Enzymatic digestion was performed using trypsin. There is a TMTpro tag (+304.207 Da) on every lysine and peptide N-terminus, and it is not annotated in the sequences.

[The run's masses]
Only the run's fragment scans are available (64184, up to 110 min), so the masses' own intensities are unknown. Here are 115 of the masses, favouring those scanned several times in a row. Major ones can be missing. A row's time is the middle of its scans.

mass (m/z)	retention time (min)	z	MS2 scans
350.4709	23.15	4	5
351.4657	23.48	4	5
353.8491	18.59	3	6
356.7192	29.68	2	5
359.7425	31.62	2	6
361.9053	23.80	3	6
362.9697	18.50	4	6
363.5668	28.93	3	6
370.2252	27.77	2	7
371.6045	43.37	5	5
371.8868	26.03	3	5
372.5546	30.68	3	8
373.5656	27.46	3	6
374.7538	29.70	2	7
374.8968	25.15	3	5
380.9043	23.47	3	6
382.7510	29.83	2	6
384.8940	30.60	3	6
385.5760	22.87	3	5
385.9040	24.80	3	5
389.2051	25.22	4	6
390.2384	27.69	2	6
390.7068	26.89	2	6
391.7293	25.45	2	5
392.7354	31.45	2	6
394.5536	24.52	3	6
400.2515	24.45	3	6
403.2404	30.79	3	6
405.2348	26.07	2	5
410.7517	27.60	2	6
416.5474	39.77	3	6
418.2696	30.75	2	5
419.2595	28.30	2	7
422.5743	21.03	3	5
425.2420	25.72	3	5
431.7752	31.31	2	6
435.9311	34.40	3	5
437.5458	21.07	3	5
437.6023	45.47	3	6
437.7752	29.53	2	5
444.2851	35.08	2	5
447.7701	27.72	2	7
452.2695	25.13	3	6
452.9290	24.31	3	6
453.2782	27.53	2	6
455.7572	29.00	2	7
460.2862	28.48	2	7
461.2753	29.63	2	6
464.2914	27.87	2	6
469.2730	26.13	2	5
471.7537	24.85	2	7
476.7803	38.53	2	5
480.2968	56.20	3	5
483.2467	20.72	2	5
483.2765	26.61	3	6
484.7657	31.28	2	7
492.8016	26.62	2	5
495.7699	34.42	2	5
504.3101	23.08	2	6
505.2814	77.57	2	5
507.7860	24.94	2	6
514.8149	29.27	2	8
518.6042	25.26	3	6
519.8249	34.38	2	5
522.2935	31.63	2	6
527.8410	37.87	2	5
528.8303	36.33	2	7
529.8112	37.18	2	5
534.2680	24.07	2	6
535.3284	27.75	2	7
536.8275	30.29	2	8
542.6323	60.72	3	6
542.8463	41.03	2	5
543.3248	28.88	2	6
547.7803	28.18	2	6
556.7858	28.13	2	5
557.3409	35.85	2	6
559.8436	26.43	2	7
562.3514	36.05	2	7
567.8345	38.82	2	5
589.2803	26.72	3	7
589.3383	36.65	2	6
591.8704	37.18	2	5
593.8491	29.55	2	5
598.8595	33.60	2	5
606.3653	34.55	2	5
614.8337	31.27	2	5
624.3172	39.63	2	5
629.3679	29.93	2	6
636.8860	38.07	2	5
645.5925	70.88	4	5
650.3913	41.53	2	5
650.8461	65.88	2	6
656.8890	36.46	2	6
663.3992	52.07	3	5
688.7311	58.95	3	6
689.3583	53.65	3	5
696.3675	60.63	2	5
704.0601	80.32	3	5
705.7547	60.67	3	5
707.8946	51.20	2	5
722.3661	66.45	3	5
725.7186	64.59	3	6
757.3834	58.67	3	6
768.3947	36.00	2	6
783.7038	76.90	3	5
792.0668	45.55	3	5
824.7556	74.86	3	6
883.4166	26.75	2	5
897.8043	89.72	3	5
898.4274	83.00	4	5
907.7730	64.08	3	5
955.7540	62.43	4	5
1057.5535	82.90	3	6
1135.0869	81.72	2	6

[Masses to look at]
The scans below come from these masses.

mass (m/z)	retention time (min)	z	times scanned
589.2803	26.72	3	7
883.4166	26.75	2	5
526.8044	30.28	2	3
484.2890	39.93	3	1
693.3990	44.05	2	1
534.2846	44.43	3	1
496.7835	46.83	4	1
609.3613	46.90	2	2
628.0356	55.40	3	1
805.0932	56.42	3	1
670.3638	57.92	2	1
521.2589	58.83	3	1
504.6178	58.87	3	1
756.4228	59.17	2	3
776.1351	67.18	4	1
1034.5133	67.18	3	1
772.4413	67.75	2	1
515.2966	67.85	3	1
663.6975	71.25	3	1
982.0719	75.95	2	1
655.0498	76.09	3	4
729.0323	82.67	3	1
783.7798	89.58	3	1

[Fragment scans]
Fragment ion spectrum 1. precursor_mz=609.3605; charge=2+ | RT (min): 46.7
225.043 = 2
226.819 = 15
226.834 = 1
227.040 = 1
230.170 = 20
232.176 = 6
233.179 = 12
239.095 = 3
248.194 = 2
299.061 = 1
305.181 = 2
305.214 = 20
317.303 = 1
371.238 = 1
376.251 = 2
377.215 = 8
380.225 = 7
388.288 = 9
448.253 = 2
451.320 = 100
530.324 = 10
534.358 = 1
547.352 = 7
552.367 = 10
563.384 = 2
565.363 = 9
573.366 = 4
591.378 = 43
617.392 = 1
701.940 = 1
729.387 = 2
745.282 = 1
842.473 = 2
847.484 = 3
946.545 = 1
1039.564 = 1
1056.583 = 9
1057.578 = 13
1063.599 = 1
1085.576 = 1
Top hit: AIGATEVPR - 0.90
Identified fragments:
m/z 305.214: tag ion
m/z 371.238: y3
m/z 376.251: b1
m/z 617.392: b4
m/z 729.387: y7
m/z 842.473: y8
m/z 847.484: b6
m/z 946.545: b7

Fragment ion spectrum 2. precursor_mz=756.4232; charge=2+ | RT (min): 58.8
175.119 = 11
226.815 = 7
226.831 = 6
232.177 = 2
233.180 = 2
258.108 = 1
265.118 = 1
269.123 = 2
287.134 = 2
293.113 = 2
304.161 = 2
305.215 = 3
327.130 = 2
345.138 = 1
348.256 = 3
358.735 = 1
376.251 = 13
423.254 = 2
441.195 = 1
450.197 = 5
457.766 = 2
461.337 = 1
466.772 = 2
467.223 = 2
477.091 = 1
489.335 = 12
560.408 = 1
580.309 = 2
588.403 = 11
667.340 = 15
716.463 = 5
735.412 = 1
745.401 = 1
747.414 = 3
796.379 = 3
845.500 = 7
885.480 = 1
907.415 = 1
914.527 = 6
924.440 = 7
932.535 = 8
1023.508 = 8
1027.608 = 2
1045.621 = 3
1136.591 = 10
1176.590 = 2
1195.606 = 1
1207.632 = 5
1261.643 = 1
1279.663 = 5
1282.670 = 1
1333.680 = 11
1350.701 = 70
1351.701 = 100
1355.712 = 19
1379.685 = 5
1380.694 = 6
Top hit: ALVQESIYER - 0.99
Identified fragments:
m/z 175.119: y1
m/z 287.134: y2-NH3
m/z 304.161: y2
m/z 305.215: tag ion
m/z 327.130: internal-QES-H2O
m/z 345.138: internal-QES
m/z 348.256: a1
m/z 376.251: b1
m/z 450.197: y3-NH3
m/z 461.337: a2
m/z 467.223: y3
m/z 489.335: b2
m/z 560.408: a3
m/z 580.309: y4
m/z 588.403: b3
m/z 667.340: y5
m/z 716.463: b4
m/z 747.414: prec-H2O^2
m/z 796.379: y6
m/z 845.500: b5
m/z 907.415: y7-NH3
m/z 914.527: b6-H2O
m/z 924.440: y7
m/z 932.535: b6
m/z 1023.508: y8
m/z 1027.608: b7-H2O
m/z 1045.621: b7
m/z 1136.591: y9

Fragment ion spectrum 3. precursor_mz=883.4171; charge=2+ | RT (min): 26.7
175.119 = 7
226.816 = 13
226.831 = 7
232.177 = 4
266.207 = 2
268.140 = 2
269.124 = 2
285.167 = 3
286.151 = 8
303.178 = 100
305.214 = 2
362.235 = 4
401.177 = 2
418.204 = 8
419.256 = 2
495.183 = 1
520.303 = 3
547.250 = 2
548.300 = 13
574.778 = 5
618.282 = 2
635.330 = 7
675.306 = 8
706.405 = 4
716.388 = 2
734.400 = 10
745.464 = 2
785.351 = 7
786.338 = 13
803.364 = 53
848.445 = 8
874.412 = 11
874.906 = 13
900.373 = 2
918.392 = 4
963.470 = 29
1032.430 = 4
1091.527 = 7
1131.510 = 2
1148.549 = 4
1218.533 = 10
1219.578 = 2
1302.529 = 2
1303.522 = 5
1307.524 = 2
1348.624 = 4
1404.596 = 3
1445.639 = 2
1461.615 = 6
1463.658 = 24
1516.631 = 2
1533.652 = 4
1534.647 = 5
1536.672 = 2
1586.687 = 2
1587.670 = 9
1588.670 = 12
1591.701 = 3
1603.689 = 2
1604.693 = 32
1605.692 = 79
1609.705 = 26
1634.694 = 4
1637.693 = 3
Top hit: GGESVNDQGAEDQR - 0.99
Identified fragments:
m/z 175.119: y1
m/z 285.167: y2-H2O
m/z 286.151: y2-NH3
m/z 303.178: y2
m/z 305.214: tag ion
m/z 362.235: b1
m/z 401.177: y3-NH3
m/z 418.204: y3
m/z 419.256: b2
m/z 520.303: a3
m/z 547.250: y4
m/z 548.300: b3
m/z 618.282: y5
m/z 635.330: b4
m/z 675.306: y6
m/z 706.405: a5
m/z 716.388: b5-H2O
m/z 734.400: b5
m/z 785.351: y7-H2O
m/z 786.338: y7-NH3
m/z 803.364: y7
m/z 848.445: b6
m/z 874.412: prec-H2O^2
m/z 874.906: prec-NH3^2
m/z 900.373: y8-H2O
m/z 918.392: y8
m/z 963.470: b7
m/z 1032.430: y9
m/z 1091.527: b8
m/z 1131.510: y10
m/z 1148.549: b9
m/z 1218.533: y11
m/z 1219.578: b10
m/z 1348.624: b11
m/z 1404.596: y13
m/z 1445.639: b12-H2O
m/z 1463.658: b12
m/z 1591.701: b13

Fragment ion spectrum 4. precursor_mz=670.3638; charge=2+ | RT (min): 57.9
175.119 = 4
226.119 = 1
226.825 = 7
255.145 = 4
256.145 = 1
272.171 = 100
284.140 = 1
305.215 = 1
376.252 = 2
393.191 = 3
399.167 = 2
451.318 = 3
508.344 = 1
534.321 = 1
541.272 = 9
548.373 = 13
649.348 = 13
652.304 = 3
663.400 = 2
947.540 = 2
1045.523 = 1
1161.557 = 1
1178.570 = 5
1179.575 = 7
Top hit: ALITQ[+0.9840]DMSR - 0.50; else none of these - 0.50
Identified fragments:
m/z 175.119: y1
m/z 305.215: tag ion
m/z 376.252: b1
m/z 393.191: y3
m/z 947.540: b6

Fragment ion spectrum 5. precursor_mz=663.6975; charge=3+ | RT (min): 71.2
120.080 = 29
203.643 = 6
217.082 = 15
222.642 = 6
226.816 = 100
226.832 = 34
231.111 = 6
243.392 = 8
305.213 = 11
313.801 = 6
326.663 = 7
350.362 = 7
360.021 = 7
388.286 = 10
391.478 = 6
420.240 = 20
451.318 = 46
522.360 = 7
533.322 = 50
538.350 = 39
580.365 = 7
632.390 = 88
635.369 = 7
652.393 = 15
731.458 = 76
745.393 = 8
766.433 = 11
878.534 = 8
Top hit: DLVVFTDENNSK - 0.99
Identified fragments:
m/z 120.080: imm. F
m/z 217.082: internal-TD
m/z 305.213: tag ion
m/z 420.240: b1
m/z 451.318: y1
m/z 533.322: b2
m/z 538.350: y2
m/z 632.390: b3
m/z 635.369: y3-NH3
m/z 652.393: y3
m/z 731.458: b4
m/z 766.433: y4
m/z 878.534: b5

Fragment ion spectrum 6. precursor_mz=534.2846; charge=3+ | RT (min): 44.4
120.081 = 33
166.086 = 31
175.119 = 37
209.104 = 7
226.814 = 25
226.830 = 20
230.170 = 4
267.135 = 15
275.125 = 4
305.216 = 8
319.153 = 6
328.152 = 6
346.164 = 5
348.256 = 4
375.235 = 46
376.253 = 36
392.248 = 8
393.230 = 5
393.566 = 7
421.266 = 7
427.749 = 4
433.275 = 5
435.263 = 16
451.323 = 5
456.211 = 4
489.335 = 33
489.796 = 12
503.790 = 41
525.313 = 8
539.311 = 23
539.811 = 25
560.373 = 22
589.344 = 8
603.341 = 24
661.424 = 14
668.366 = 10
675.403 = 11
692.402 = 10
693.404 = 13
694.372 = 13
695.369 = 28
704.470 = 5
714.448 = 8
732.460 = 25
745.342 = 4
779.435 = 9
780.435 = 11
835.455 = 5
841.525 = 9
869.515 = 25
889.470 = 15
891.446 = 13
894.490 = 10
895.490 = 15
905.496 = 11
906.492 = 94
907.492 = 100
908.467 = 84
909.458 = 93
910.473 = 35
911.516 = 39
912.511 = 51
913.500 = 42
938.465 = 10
Top hit: AIATAHHAQETF - 0.99
Identified fragments:
m/z 120.081: imm. F
m/z 166.086: y1
m/z 267.135: y2
m/z 305.216: tag ion
m/z 346.164: internal-AHH
m/z 348.256: a1
m/z 376.253: b1
m/z 435.263: b6^2
m/z 489.335: b2
m/z 503.790: b7^2
m/z 539.311: b8^2
m/z 539.811: b8^2 M+1
m/z 560.373: b3
m/z 603.341: b9^2
m/z 661.424: b4
m/z 714.448: b5-H2O
m/z 732.460: b5
m/z 841.525: a6
m/z 869.515: b6

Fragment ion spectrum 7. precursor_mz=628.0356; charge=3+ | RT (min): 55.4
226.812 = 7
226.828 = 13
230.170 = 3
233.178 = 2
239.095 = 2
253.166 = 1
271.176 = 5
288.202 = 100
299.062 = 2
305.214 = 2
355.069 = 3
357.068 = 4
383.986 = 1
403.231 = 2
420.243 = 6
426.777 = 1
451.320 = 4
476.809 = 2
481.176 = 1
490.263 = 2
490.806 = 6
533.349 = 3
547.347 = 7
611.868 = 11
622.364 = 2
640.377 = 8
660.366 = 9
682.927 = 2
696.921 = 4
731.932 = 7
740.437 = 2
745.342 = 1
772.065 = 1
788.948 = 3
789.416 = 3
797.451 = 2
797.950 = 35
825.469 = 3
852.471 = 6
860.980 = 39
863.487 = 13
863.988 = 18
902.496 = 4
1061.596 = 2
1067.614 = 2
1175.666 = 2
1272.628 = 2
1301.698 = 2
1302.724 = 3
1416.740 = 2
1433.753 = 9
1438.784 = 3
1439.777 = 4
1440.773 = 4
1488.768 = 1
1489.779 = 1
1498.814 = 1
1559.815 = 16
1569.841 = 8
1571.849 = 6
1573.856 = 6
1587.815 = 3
Top hit: DKQIEGISDIR - 0.99
Identified fragments:
m/z 271.176: y2-NH3
m/z 288.202: y2
m/z 305.214: tag ion
m/z 403.231: y3
m/z 420.243: b1
m/z 426.777: b2^2
m/z 490.263: y4
m/z 490.806: b3^2
m/z 547.347: b4^2
m/z 611.868: b5^2
m/z 622.364: prec-NH3^3
m/z 640.377: b6^2
m/z 660.366: y6
m/z 696.921: b7^2
m/z 731.932: y10^2
m/z 740.437: b8^2
m/z 788.948: b9-H2O^2
m/z 789.416: y7
m/z 797.950: b9^2
m/z 902.496: y8

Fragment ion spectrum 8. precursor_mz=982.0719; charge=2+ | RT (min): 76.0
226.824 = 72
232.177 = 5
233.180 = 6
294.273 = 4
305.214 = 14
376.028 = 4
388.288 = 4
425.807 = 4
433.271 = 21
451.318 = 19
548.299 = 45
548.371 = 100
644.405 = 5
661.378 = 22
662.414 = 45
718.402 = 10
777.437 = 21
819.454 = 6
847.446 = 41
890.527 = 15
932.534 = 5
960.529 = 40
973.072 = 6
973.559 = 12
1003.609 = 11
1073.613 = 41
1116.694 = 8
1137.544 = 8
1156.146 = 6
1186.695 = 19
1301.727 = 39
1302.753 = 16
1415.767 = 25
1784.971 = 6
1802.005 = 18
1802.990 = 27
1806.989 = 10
Top hit: QDIGEILIDNPK - 0.99
Identified fragments:
m/z 305.214: tag ion
m/z 433.271: b1
m/z 451.318: y1
m/z 548.299: b2
m/z 548.371: y2
m/z 644.405: y3-H2O
m/z 661.378: b3
m/z 662.414: y3
m/z 718.402: b4
m/z 777.437: y4
m/z 819.454: a5
m/z 847.446: b5
m/z 890.527: y5
m/z 932.534: a6
m/z 960.529: b6
m/z 973.072: prec-H2O^2
m/z 973.559: prec-NH3^2
m/z 1003.609: y6
m/z 1073.613: b7
m/z 1116.694: y7
m/z 1186.695: b8
m/z 1301.727: b9
m/z 1302.753: y9
m/z 1415.767: b10

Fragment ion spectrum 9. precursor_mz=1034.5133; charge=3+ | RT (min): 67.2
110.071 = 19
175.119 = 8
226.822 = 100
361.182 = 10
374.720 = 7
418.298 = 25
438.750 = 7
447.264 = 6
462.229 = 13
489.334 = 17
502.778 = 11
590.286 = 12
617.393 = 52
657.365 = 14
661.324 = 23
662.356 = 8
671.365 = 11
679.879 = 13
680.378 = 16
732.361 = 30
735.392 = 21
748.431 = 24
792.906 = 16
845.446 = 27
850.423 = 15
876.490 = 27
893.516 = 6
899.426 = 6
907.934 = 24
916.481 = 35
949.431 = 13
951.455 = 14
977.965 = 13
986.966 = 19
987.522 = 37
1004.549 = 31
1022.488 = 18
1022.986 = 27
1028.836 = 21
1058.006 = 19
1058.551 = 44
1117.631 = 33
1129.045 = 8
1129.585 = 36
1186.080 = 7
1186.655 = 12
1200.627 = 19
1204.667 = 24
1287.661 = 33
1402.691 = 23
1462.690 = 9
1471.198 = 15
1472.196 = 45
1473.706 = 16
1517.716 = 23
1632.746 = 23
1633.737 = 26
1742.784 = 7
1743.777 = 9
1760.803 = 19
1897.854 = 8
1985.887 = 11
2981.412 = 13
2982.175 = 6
Top hit: LAQMQQLSHQDDDSAAAAALAAQTGER - 0.99
Identified fragments:
m/z 110.071: imm. H
m/z 175.119: y1
m/z 361.182: y3
m/z 418.298: b1
m/z 462.229: y4
m/z 489.334: b2
m/z 590.286: y5
m/z 617.393: b3
m/z 661.324: y6
m/z 662.356: b9-H2O^2
m/z 671.365: b9^2
m/z 732.361: y7
m/z 735.392: b10^2
m/z 748.431: b4
m/z 792.906: b11^2
m/z 845.446: y8
m/z 850.423: b12^2
m/z 876.490: b5
m/z 899.426: b13-NH3^2
m/z 907.934: b13^2
m/z 916.481: y9
m/z 949.431: y19^2
m/z 951.455: b14^2
m/z 977.965: b15-H2O^2
m/z 986.966: b15^2
m/z 987.522: y10
m/z 1004.549: b6
m/z 1022.488: b16^2
m/z 1022.986: b16^2 M+1
m/z 1028.836: prec-NH3^3
m/z 1058.006: b17^2
m/z 1058.551: y11
m/z 1117.631: b7
m/z 1129.045: b19^2
m/z 1129.585: y12
m/z 1186.655: b8-H2O
m/z 1200.627: y13
m/z 1204.667: b8
m/z 1287.661: y14
m/z 1402.691: y15
m/z 1517.716: y16
m/z 1632.746: y17
m/z 1633.737: y17 M+1
m/z 1742.784: y18-H2O
m/z 1743.777: y18-NH3
m/z 1760.803: y18
m/z 1897.854: y19

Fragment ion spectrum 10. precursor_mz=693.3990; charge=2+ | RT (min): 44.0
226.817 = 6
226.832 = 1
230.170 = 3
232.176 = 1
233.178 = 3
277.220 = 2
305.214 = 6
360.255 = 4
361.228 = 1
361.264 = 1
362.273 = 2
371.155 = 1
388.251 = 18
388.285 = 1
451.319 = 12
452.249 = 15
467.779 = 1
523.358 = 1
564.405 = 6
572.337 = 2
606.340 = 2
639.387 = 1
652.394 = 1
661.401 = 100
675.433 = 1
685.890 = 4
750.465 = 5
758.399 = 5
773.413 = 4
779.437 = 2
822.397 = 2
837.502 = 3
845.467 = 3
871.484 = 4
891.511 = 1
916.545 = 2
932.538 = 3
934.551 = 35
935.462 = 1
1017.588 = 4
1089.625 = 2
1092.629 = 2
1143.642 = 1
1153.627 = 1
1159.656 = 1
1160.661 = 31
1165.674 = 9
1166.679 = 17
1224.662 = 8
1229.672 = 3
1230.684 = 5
Top hit: M[+15.9949]PSGELK - 0.98
Identified fragments:
m/z 305.214: tag ion
m/z 371.155: internal-PSGE
m/z 451.319: y1
m/z 452.249: b1
m/z 467.779: y6^2
m/z 564.405: y2
m/z 572.337: b3-CH4SO
m/z 661.401: prec-CH4SO^2
m/z 675.433: y3-H2O
m/z 750.465: y4
m/z 758.399: b5-CH4SO
m/z 822.397: b5
m/z 837.502: y5
m/z 871.484: b6-CH4SO
m/z 916.545: y6-H2O
m/z 934.551: y6

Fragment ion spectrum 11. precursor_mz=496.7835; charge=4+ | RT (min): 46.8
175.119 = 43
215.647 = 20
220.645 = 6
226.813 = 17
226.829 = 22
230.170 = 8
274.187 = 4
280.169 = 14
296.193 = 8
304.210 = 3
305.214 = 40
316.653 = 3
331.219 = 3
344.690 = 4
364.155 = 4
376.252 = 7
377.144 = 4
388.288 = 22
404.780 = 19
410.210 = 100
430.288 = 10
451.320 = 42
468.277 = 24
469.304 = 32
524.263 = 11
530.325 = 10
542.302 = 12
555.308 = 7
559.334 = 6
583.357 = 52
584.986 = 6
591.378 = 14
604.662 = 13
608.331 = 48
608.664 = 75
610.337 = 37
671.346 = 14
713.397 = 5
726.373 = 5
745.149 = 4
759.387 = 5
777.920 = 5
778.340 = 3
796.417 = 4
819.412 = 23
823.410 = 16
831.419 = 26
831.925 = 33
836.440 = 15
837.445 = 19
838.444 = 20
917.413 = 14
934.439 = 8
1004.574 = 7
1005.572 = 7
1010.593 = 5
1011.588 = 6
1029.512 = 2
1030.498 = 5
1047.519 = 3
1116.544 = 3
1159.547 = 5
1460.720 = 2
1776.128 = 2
Top hit: AKEIDMEEVRR - 0.99
Identified fragments:
m/z 175.119: y1
m/z 215.647: y3^2
m/z 280.169: y4^2
m/z 305.214: tag ion
m/z 331.219: y2
m/z 344.690: y5^2
m/z 376.252: b1
m/z 404.780: b2^2
m/z 410.210: y6^2
m/z 430.288: y3
m/z 469.304: b3^2
m/z 524.263: y8^2
m/z 542.302: y4-NH3
m/z 559.334: y4
m/z 583.357: b5^2
m/z 671.346: y5-NH3
m/z 713.397: b7^2
m/z 777.920: b8^2
m/z 796.417: y10-NH3^2
m/z 819.412: y6
m/z 917.413: y7-NH3
m/z 934.439: y7
m/z 1029.512: y8-H2O
m/z 1030.498: y8-NH3
m/z 1047.519: y8
m/z 1159.547: y9-NH3

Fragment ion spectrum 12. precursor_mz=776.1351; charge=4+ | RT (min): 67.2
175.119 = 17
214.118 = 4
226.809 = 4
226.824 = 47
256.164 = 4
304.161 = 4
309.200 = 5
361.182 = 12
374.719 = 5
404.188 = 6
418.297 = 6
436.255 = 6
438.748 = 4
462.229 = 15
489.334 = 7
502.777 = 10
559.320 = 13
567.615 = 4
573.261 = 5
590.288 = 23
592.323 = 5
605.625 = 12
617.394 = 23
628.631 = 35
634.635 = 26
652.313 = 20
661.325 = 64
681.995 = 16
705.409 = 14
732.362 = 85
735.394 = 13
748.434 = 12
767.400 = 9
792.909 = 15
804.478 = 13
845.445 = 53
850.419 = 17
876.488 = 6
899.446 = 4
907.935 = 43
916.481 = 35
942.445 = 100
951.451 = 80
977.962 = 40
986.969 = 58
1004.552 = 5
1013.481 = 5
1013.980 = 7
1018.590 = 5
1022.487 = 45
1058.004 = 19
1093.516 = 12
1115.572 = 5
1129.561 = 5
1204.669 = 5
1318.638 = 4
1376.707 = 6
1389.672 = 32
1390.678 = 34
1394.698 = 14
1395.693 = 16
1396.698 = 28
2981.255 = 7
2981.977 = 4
The same neutral mass as scan 9, at another charge and at about the same time. Shared peaks include scan 9's y1, y3, y4, y5, y6, y7, y8 and y9.
Top hit: LAQMQQLSHQDDDSAAAAALAAQTGER - 0.99
Identified fragments:
m/z 175.119: y1
m/z 214.118: internal-AAA
m/z 256.164: internal-AAL
m/z 304.161: y2
m/z 361.182: y3
m/z 418.297: b1
m/z 462.229: y4
m/z 489.334: b2
m/z 573.261: y5-NH3
m/z 590.288: y5
m/z 617.394: b3
m/z 661.325: y6
m/z 732.362: y7
m/z 735.394: b10^2
m/z 748.434: b4
m/z 792.909: b11^2
m/z 845.445: y8
m/z 850.419: b12^2
m/z 876.488: b5
m/z 907.935: b13^2
m/z 916.481: y9
m/z 942.445: b14-H2O^2
m/z 951.451: b14^2
m/z 977.962: b15-H2O^2
m/z 986.969: b15^2
m/z 1004.552: b6
m/z 1013.481: b16-H2O^2
m/z 1013.980: b16-NH3^2
m/z 1022.487: b16^2
m/z 1058.004: b17^2
m/z 1093.516: b18^2
m/z 1204.669: b8
m/z 1390.678: b25-H2O^2

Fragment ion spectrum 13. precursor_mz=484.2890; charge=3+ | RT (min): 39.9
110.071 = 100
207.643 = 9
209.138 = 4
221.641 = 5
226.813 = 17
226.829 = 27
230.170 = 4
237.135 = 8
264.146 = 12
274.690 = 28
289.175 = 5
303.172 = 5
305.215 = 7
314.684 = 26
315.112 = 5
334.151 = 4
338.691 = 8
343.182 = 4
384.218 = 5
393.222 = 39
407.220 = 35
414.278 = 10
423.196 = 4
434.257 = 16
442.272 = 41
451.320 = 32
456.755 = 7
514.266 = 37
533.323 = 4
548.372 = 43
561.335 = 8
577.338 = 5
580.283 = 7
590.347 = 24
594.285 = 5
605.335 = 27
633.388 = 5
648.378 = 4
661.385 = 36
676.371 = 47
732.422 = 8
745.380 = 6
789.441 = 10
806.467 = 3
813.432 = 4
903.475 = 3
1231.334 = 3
Top hit: Q[+0.9840]VGAAGNPK - 0.99
Identified fragments:
m/z 274.690: y2^2
m/z 305.215: tag ion
m/z 434.257: b1
m/z 451.320: y1
m/z 533.323: b2
m/z 548.372: y2
m/z 590.347: b3
m/z 633.388: a4
m/z 661.385: b4
m/z 732.422: b5
m/z 789.441: b6

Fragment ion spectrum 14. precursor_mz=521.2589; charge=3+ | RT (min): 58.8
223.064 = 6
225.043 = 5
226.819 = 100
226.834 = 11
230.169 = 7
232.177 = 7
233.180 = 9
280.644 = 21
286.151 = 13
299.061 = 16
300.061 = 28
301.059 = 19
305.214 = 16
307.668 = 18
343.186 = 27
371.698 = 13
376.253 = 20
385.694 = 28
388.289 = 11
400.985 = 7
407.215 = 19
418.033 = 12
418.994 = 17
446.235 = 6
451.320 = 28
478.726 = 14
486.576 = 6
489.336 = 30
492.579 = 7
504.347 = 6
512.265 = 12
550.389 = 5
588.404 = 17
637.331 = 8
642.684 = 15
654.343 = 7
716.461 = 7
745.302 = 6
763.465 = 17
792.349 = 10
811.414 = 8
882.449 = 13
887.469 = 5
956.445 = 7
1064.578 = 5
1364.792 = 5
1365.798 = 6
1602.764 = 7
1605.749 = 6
Top hit: no peptide assigned

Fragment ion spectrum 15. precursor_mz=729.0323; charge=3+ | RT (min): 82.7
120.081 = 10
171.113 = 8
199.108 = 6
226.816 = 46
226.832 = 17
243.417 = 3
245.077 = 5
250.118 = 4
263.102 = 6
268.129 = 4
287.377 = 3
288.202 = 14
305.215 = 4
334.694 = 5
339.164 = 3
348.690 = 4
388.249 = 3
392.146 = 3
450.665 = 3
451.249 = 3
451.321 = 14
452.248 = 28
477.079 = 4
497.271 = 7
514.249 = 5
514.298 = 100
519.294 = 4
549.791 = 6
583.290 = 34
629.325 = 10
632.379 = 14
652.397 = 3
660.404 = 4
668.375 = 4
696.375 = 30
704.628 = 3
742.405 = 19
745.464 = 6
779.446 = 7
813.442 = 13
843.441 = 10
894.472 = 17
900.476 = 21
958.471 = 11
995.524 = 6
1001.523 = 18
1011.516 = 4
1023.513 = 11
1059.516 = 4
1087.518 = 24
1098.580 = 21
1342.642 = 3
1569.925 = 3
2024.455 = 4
Top hit: M[+15.9949]MLFDEPTSALDPELR - 0.90; else MM[+15.9949]LFDEPTSALDPELR - 0.05
The peaks do not settle the modification site.
Identified fragments (top candidate):
m/z 120.081: imm. F
m/z 171.113: internal-PT-CO
m/z 199.108: internal-PT
m/z 245.077: internal-DE
m/z 263.102: internal-FD
m/z 288.202: y2
m/z 305.215: tag ion
m/z 392.146: internal-FDE
m/z 452.248: b1
m/z 497.271: y4-NH3
m/z 514.298: y4
m/z 519.294: b2-CH4SO
m/z 549.791: y10^2
m/z 583.290: b2
m/z 629.325: y5
m/z 632.379: b3-CH4SO
m/z 668.375: a3
m/z 696.375: b3
m/z 742.405: y6
m/z 779.446: b4-CH4SO
m/z 813.442: y7
m/z 843.441: b4
m/z 894.472: b5-CH4SO
m/z 900.476: y8
m/z 958.471: b5
m/z 1001.523: y9
m/z 1023.513: b6-CH4SO
m/z 1059.516: a6
m/z 1087.518: b6
m/z 1098.580: y10
m/z 1342.642: y12

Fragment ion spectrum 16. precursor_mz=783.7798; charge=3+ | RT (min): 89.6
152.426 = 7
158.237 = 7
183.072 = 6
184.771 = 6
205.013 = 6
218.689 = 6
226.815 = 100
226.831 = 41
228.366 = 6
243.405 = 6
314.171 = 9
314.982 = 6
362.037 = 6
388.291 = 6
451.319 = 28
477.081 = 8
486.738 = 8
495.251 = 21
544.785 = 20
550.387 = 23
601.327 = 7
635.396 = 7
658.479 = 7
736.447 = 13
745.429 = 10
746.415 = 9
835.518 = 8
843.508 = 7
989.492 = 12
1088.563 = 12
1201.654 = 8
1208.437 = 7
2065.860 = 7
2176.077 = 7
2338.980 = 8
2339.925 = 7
Top hit: QANQGGEVLAEIVN[+0.9840]AVK - 0.95
Identified fragments:
m/z 314.171: internal-LAE
m/z 451.319: y1
m/z 550.387: y2
m/z 601.327: b3-NH3
m/z 736.447: y4
m/z 746.415: b4
m/z 835.518: y5
m/z 989.492: b7
m/z 1088.563: b8
m/z 1201.654: b9

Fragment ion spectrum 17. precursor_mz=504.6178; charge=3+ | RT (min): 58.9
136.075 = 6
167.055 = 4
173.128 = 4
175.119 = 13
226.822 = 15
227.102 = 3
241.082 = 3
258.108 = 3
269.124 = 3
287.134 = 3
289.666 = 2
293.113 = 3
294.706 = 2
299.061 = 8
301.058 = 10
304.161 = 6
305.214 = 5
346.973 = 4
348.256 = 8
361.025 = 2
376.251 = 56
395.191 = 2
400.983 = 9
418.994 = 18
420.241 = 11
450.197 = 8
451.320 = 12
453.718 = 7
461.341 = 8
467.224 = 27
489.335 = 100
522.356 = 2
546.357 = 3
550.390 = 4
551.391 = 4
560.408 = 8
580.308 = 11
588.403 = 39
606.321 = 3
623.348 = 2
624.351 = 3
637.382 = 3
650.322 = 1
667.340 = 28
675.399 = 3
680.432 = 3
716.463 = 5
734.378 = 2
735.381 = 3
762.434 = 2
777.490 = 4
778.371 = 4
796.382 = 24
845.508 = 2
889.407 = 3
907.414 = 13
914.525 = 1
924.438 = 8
The same neutral mass as scan 2, in a different charge state and at about the same time. Recurring here: scan 2's b5, y1, y2, y3, y4, y5, y6 and y7.
Top hit: ALVQESIYER - 0.99
Identified fragments:
m/z 136.075: imm. Y
m/z 175.119: y1
m/z 258.108: internal-QE
m/z 287.134: y2-NH3
m/z 293.113: internal-YE
m/z 304.161: y2
m/z 305.214: tag ion
m/z 348.256: a1
m/z 376.251: b1
m/z 450.197: y3-NH3
m/z 453.718: y7-H2O^2
m/z 461.341: a2
m/z 467.224: y3
m/z 489.335: b2
m/z 560.408: a3
m/z 580.308: y4
m/z 588.403: b3
m/z 667.340: y5
m/z 716.463: b4
m/z 778.371: y6-H2O
m/z 796.382: y6
m/z 845.508: b5
m/z 907.414: y7-NH3
m/z 914.525: b6-H2O
m/z 924.438: y7

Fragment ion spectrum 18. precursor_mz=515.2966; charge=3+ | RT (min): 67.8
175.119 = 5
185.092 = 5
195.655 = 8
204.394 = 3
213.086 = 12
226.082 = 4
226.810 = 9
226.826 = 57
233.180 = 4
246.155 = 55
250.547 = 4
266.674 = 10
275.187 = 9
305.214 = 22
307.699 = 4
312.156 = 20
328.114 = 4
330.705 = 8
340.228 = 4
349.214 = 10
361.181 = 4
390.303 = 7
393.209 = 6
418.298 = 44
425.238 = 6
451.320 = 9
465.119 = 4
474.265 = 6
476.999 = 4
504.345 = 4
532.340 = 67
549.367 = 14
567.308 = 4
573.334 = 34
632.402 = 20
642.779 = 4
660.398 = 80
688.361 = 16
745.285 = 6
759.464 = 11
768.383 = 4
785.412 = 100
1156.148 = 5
Top hit: LNQVPDVIDAR - 0.99
Identified fragments:
m/z 175.119: y1
m/z 185.092: internal-PD-CO
m/z 213.086: internal-PD
m/z 246.155: y2
m/z 305.214: tag ion
m/z 312.156: internal-VPD
m/z 361.181: y3
m/z 390.303: a1
m/z 393.209: y7^2
m/z 418.298: b1
m/z 425.238: internal-PDVI
m/z 474.265: y4
m/z 504.345: a2
m/z 532.340: b2
m/z 573.334: y5
m/z 632.402: a3
m/z 660.398: b3
m/z 688.361: y6
m/z 759.464: b4
m/z 768.383: y7-NH3
m/z 785.412: y7

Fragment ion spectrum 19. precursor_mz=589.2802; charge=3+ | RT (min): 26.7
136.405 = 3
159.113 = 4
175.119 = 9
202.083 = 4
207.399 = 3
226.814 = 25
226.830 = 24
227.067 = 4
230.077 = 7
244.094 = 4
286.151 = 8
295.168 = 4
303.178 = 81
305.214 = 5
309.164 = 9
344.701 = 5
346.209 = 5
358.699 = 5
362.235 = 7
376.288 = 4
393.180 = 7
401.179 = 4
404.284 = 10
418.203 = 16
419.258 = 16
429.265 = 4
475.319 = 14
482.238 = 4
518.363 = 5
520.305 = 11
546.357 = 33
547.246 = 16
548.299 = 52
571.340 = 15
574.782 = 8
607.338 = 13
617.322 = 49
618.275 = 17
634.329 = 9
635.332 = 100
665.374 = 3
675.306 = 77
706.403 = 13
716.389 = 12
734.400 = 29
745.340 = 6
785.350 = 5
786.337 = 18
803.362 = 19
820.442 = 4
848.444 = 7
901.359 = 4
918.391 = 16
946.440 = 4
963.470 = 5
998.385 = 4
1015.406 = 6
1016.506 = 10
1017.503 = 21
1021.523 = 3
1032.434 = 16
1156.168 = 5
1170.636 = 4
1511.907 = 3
The same neutral mass as scan 3, in a different charge state and at about the same time. The peaks in common include that scan's y1, y2, y3, y4, y6, y7, y8 and y9.
Top hit: GGESVNDQGAEDQR - 0.99
Identified fragments:
m/z 175.119: y1
m/z 202.083: internal-ND-CO
m/z 230.077: internal-ND
m/z 244.094: internal-DQ
m/z 286.151: y2-NH3
m/z 303.178: y2
m/z 305.214: tag ion
m/z 362.235: b1
m/z 393.180: y7-H2O^2
m/z 401.179: y3-NH3
m/z 418.203: y3
m/z 419.258: b2
m/z 520.305: a3
m/z 547.246: y4
m/z 548.299: b3
m/z 607.338: a4
m/z 617.322: b4-H2O
m/z 635.332: b4
m/z 675.306: y6
m/z 706.403: a5
m/z 716.389: b5-H2O
m/z 734.400: b5
m/z 785.350: y7-H2O
m/z 786.337: y7-NH3
m/z 803.362: y7
m/z 848.444: b6
m/z 901.359: y8-NH3
m/z 918.391: y8
m/z 946.440: b7-NH3
m/z 963.470: b7
m/z 1015.406: y9-NH3
m/z 1032.434: y9

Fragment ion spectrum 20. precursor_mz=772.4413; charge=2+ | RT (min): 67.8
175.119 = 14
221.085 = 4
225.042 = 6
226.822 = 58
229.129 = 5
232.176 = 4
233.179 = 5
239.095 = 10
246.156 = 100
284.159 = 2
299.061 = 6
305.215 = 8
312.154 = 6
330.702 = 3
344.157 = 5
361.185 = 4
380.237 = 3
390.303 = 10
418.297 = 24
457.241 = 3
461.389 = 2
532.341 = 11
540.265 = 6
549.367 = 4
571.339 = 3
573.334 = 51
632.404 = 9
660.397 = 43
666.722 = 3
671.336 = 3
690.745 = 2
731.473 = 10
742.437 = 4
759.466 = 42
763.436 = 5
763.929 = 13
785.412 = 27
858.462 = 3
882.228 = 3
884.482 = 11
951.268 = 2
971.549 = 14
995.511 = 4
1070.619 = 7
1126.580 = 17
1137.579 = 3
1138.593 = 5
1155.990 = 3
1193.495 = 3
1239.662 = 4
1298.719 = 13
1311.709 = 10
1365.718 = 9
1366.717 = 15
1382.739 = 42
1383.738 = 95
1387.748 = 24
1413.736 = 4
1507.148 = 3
Same neutral mass as scan 18, at another charge and at about the same time. The peaks in common include scan 18's b2, b3, b4, y1, y2, y3, y5 and y7.
Top hit: LNQVPDVIDAR - 0.99
Identified fragments:
m/z 175.119: y1
m/z 229.129: y2-NH3
m/z 246.156: y2
m/z 305.215: tag ion
m/z 312.154: internal-VPD
m/z 344.157: y3-NH3
m/z 361.185: y3
m/z 390.303: a1
m/z 418.297: b1
m/z 457.241: y4-NH3
m/z 532.341: b2
m/z 540.265: internal-PDVID
m/z 573.334: y5
m/z 632.404: a3
m/z 660.397: b3
m/z 671.336: y6-NH3
m/z 731.473: a4
m/z 742.437: b4-NH3
m/z 759.466: b4
m/z 763.436: prec-H2O^2
m/z 763.929: prec-NH3^2
m/z 785.412: y7
m/z 884.482: y8
m/z 971.549: b6
m/z 995.511: y9-NH3
m/z 1070.619: b7
m/z 1126.580: y10
m/z 1298.719: b9

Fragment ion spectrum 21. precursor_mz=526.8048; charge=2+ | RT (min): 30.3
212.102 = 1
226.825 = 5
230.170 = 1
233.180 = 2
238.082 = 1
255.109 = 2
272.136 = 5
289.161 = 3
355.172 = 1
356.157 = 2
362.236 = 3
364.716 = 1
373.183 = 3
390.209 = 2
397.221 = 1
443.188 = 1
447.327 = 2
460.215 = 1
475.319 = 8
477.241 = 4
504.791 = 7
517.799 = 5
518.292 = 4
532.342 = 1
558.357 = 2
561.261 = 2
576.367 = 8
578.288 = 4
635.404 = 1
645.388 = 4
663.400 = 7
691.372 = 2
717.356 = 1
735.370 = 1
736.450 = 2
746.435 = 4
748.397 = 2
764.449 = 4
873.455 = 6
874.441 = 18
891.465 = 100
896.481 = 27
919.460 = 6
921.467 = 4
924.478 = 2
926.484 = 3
Top hit: GLTSTNR - 0.99
Identified fragments:
m/z 272.136: y2-NH3
m/z 289.161: y2
m/z 362.236: b1
m/z 373.183: y3-NH3
m/z 390.209: y3
m/z 447.327: a2
m/z 460.215: y4-NH3
m/z 475.319: b2
m/z 477.241: y4
m/z 517.799: prec-H2O^2
m/z 518.292: prec-NH3^2
m/z 558.357: b3-H2O
m/z 561.261: y5-NH3
m/z 576.367: b3
m/z 578.288: y5
m/z 635.404: a4
m/z 645.388: b4-H2O
m/z 663.400: b4
m/z 691.372: y6
m/z 736.450: a5
m/z 746.435: b5-H2O
m/z 764.449: b5

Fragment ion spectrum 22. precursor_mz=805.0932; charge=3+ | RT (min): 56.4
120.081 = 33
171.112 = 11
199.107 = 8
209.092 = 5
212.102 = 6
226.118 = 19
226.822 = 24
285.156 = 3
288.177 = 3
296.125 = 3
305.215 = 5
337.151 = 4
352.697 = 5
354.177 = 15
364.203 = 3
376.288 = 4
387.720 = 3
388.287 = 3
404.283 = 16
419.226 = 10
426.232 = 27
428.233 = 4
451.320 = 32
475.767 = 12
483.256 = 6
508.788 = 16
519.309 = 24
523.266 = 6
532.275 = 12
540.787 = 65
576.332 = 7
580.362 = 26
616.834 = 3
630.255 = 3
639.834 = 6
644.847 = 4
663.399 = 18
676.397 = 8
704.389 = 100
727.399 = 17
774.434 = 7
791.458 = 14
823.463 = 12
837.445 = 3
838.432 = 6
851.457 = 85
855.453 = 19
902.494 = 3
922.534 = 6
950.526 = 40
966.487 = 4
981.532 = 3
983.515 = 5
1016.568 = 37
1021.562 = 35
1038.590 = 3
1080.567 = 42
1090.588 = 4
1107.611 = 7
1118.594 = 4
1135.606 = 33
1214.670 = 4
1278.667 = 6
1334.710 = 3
Top hit: VDGQFVANPTPQQM[+15.9949]EK - 0.99
Identified fragments:
m/z 120.081: imm. F
m/z 171.112: internal-VA
m/z 199.107: internal-PT
m/z 212.102: internal-NP
m/z 226.118: internal-PQ
m/z 285.156: internal-VAN
m/z 305.215: tag ion
m/z 354.177: internal-PQQ
m/z 364.203: y3^2
m/z 376.288: a1
m/z 404.283: b1
m/z 419.226: y4-H2O^2
m/z 428.233: y4^2
m/z 451.320: y1
m/z 483.256: y5-H2O^2
m/z 508.788: y6-CH4SO^2
m/z 519.309: b2
m/z 532.275: y6-NH3^2
m/z 540.787: y6^2
m/z 576.332: b3
m/z 580.362: y2
m/z 630.255: internal-PQQM[+15.9949]E
m/z 639.834: y8^2
m/z 663.399: y3-CH4SO
m/z 676.397: a4
m/z 704.389: b4
m/z 727.399: y3
m/z 791.458: y4-CH4SO
m/z 823.463: a5
m/z 837.445: y4-H2O
m/z 838.432: y4-NH3
m/z 851.457: b5
m/z 855.453: y4
m/z 922.534: a6
m/z 950.526: b6
m/z 966.487: y5-NH3
m/z 983.515: y5
m/z 1016.568: y6-CH4SO
m/z 1021.562: b7
m/z 1080.567: y6
m/z 1107.611: a8
m/z 1135.606: b8
m/z 1214.670: y8-CH4SO
m/z 1278.667: y8

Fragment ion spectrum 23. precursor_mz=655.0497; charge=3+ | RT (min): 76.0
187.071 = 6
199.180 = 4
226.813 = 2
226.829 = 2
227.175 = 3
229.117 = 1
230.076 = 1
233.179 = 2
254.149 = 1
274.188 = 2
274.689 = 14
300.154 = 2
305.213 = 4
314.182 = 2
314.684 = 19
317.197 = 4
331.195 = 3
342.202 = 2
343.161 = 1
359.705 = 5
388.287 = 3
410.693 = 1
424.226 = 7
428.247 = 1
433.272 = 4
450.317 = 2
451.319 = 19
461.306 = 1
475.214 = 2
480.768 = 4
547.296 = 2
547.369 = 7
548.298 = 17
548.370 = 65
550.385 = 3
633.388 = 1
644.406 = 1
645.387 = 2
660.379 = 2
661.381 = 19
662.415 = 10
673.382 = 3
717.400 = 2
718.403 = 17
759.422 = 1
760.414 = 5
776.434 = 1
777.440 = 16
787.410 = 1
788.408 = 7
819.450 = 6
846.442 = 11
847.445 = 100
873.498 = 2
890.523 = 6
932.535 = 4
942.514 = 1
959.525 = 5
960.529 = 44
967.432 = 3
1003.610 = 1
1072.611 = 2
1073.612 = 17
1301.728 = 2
Same neutral mass as scan 8, at another charge and at about the same time. Shared peaks include scan 8's b7, b9, y1, y2, y3, y4, y5 and y6.
Top hit: QDIGEILIDNPK - 0.99
Identified fragments:
m/z 187.071: internal-GE
m/z 199.180: internal-IL-CO
m/z 227.175: internal-IL
m/z 229.117: internal-DI
m/z 230.076: internal-DN
m/z 274.689: y2^2
m/z 300.154: internal-IGE
m/z 305.213: tag ion
m/z 342.202: internal-LID
m/z 343.161: internal-IDN
m/z 433.272: b1
m/z 451.319: y1
m/z 548.298: b2
m/z 548.370: y2
m/z 633.388: a3
m/z 644.406: y3-H2O
m/z 645.387: y3-NH3
m/z 661.381: b3
m/z 662.415: y3
m/z 718.403: b4
m/z 759.422: y4-H2O
m/z 760.414: y4-NH3
m/z 777.440: y4
m/z 819.450: a5
m/z 847.445: b5
m/z 873.498: y5-NH3
m/z 890.523: y5
m/z 932.535: a6
m/z 942.514: b6-H2O
m/z 960.529: b6
m/z 1003.610: y6
m/z 1073.612: b7
m/z 1301.728: b9

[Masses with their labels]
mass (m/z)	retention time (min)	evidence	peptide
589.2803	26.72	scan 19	GGESVNDQGAEDQR
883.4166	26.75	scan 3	GGESVNDQGAEDQR
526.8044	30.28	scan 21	GLTSTNR
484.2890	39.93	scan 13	Q[+0.9840]VGAAGNPK
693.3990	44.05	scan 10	M[+15.9949]PSGELK
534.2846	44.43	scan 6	AIATAHHAQETF
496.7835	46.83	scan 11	AKEIDMEEVRR
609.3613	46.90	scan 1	AIGATEVPR
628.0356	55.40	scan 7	DKQIEGISDIR
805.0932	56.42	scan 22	VDGQFVANPTPQQM[+15.9949]EK
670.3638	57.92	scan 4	ALITQ[+0.9840]DMSR (uncertain)
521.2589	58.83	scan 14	not assigned
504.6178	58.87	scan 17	ALVQESIYER
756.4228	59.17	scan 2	ALVQESIYER
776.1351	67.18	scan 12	LAQMQQLSHQDDDSAAAAALAAQTGER
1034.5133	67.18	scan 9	LAQMQQLSHQDDDSAAAAALAAQTGER
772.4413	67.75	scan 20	LNQVPDVIDAR
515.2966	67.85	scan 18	LNQVPDVIDAR
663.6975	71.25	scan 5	DLVVFTDENNSK
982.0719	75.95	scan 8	QDIGEILIDNPK
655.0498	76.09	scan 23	QDIGEILIDNPK
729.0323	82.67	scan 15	M[+15.9949]MLFDEPTSALDPELR (site uncertain)
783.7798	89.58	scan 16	QANQGGEVLAEIVN[+0.9840]AVK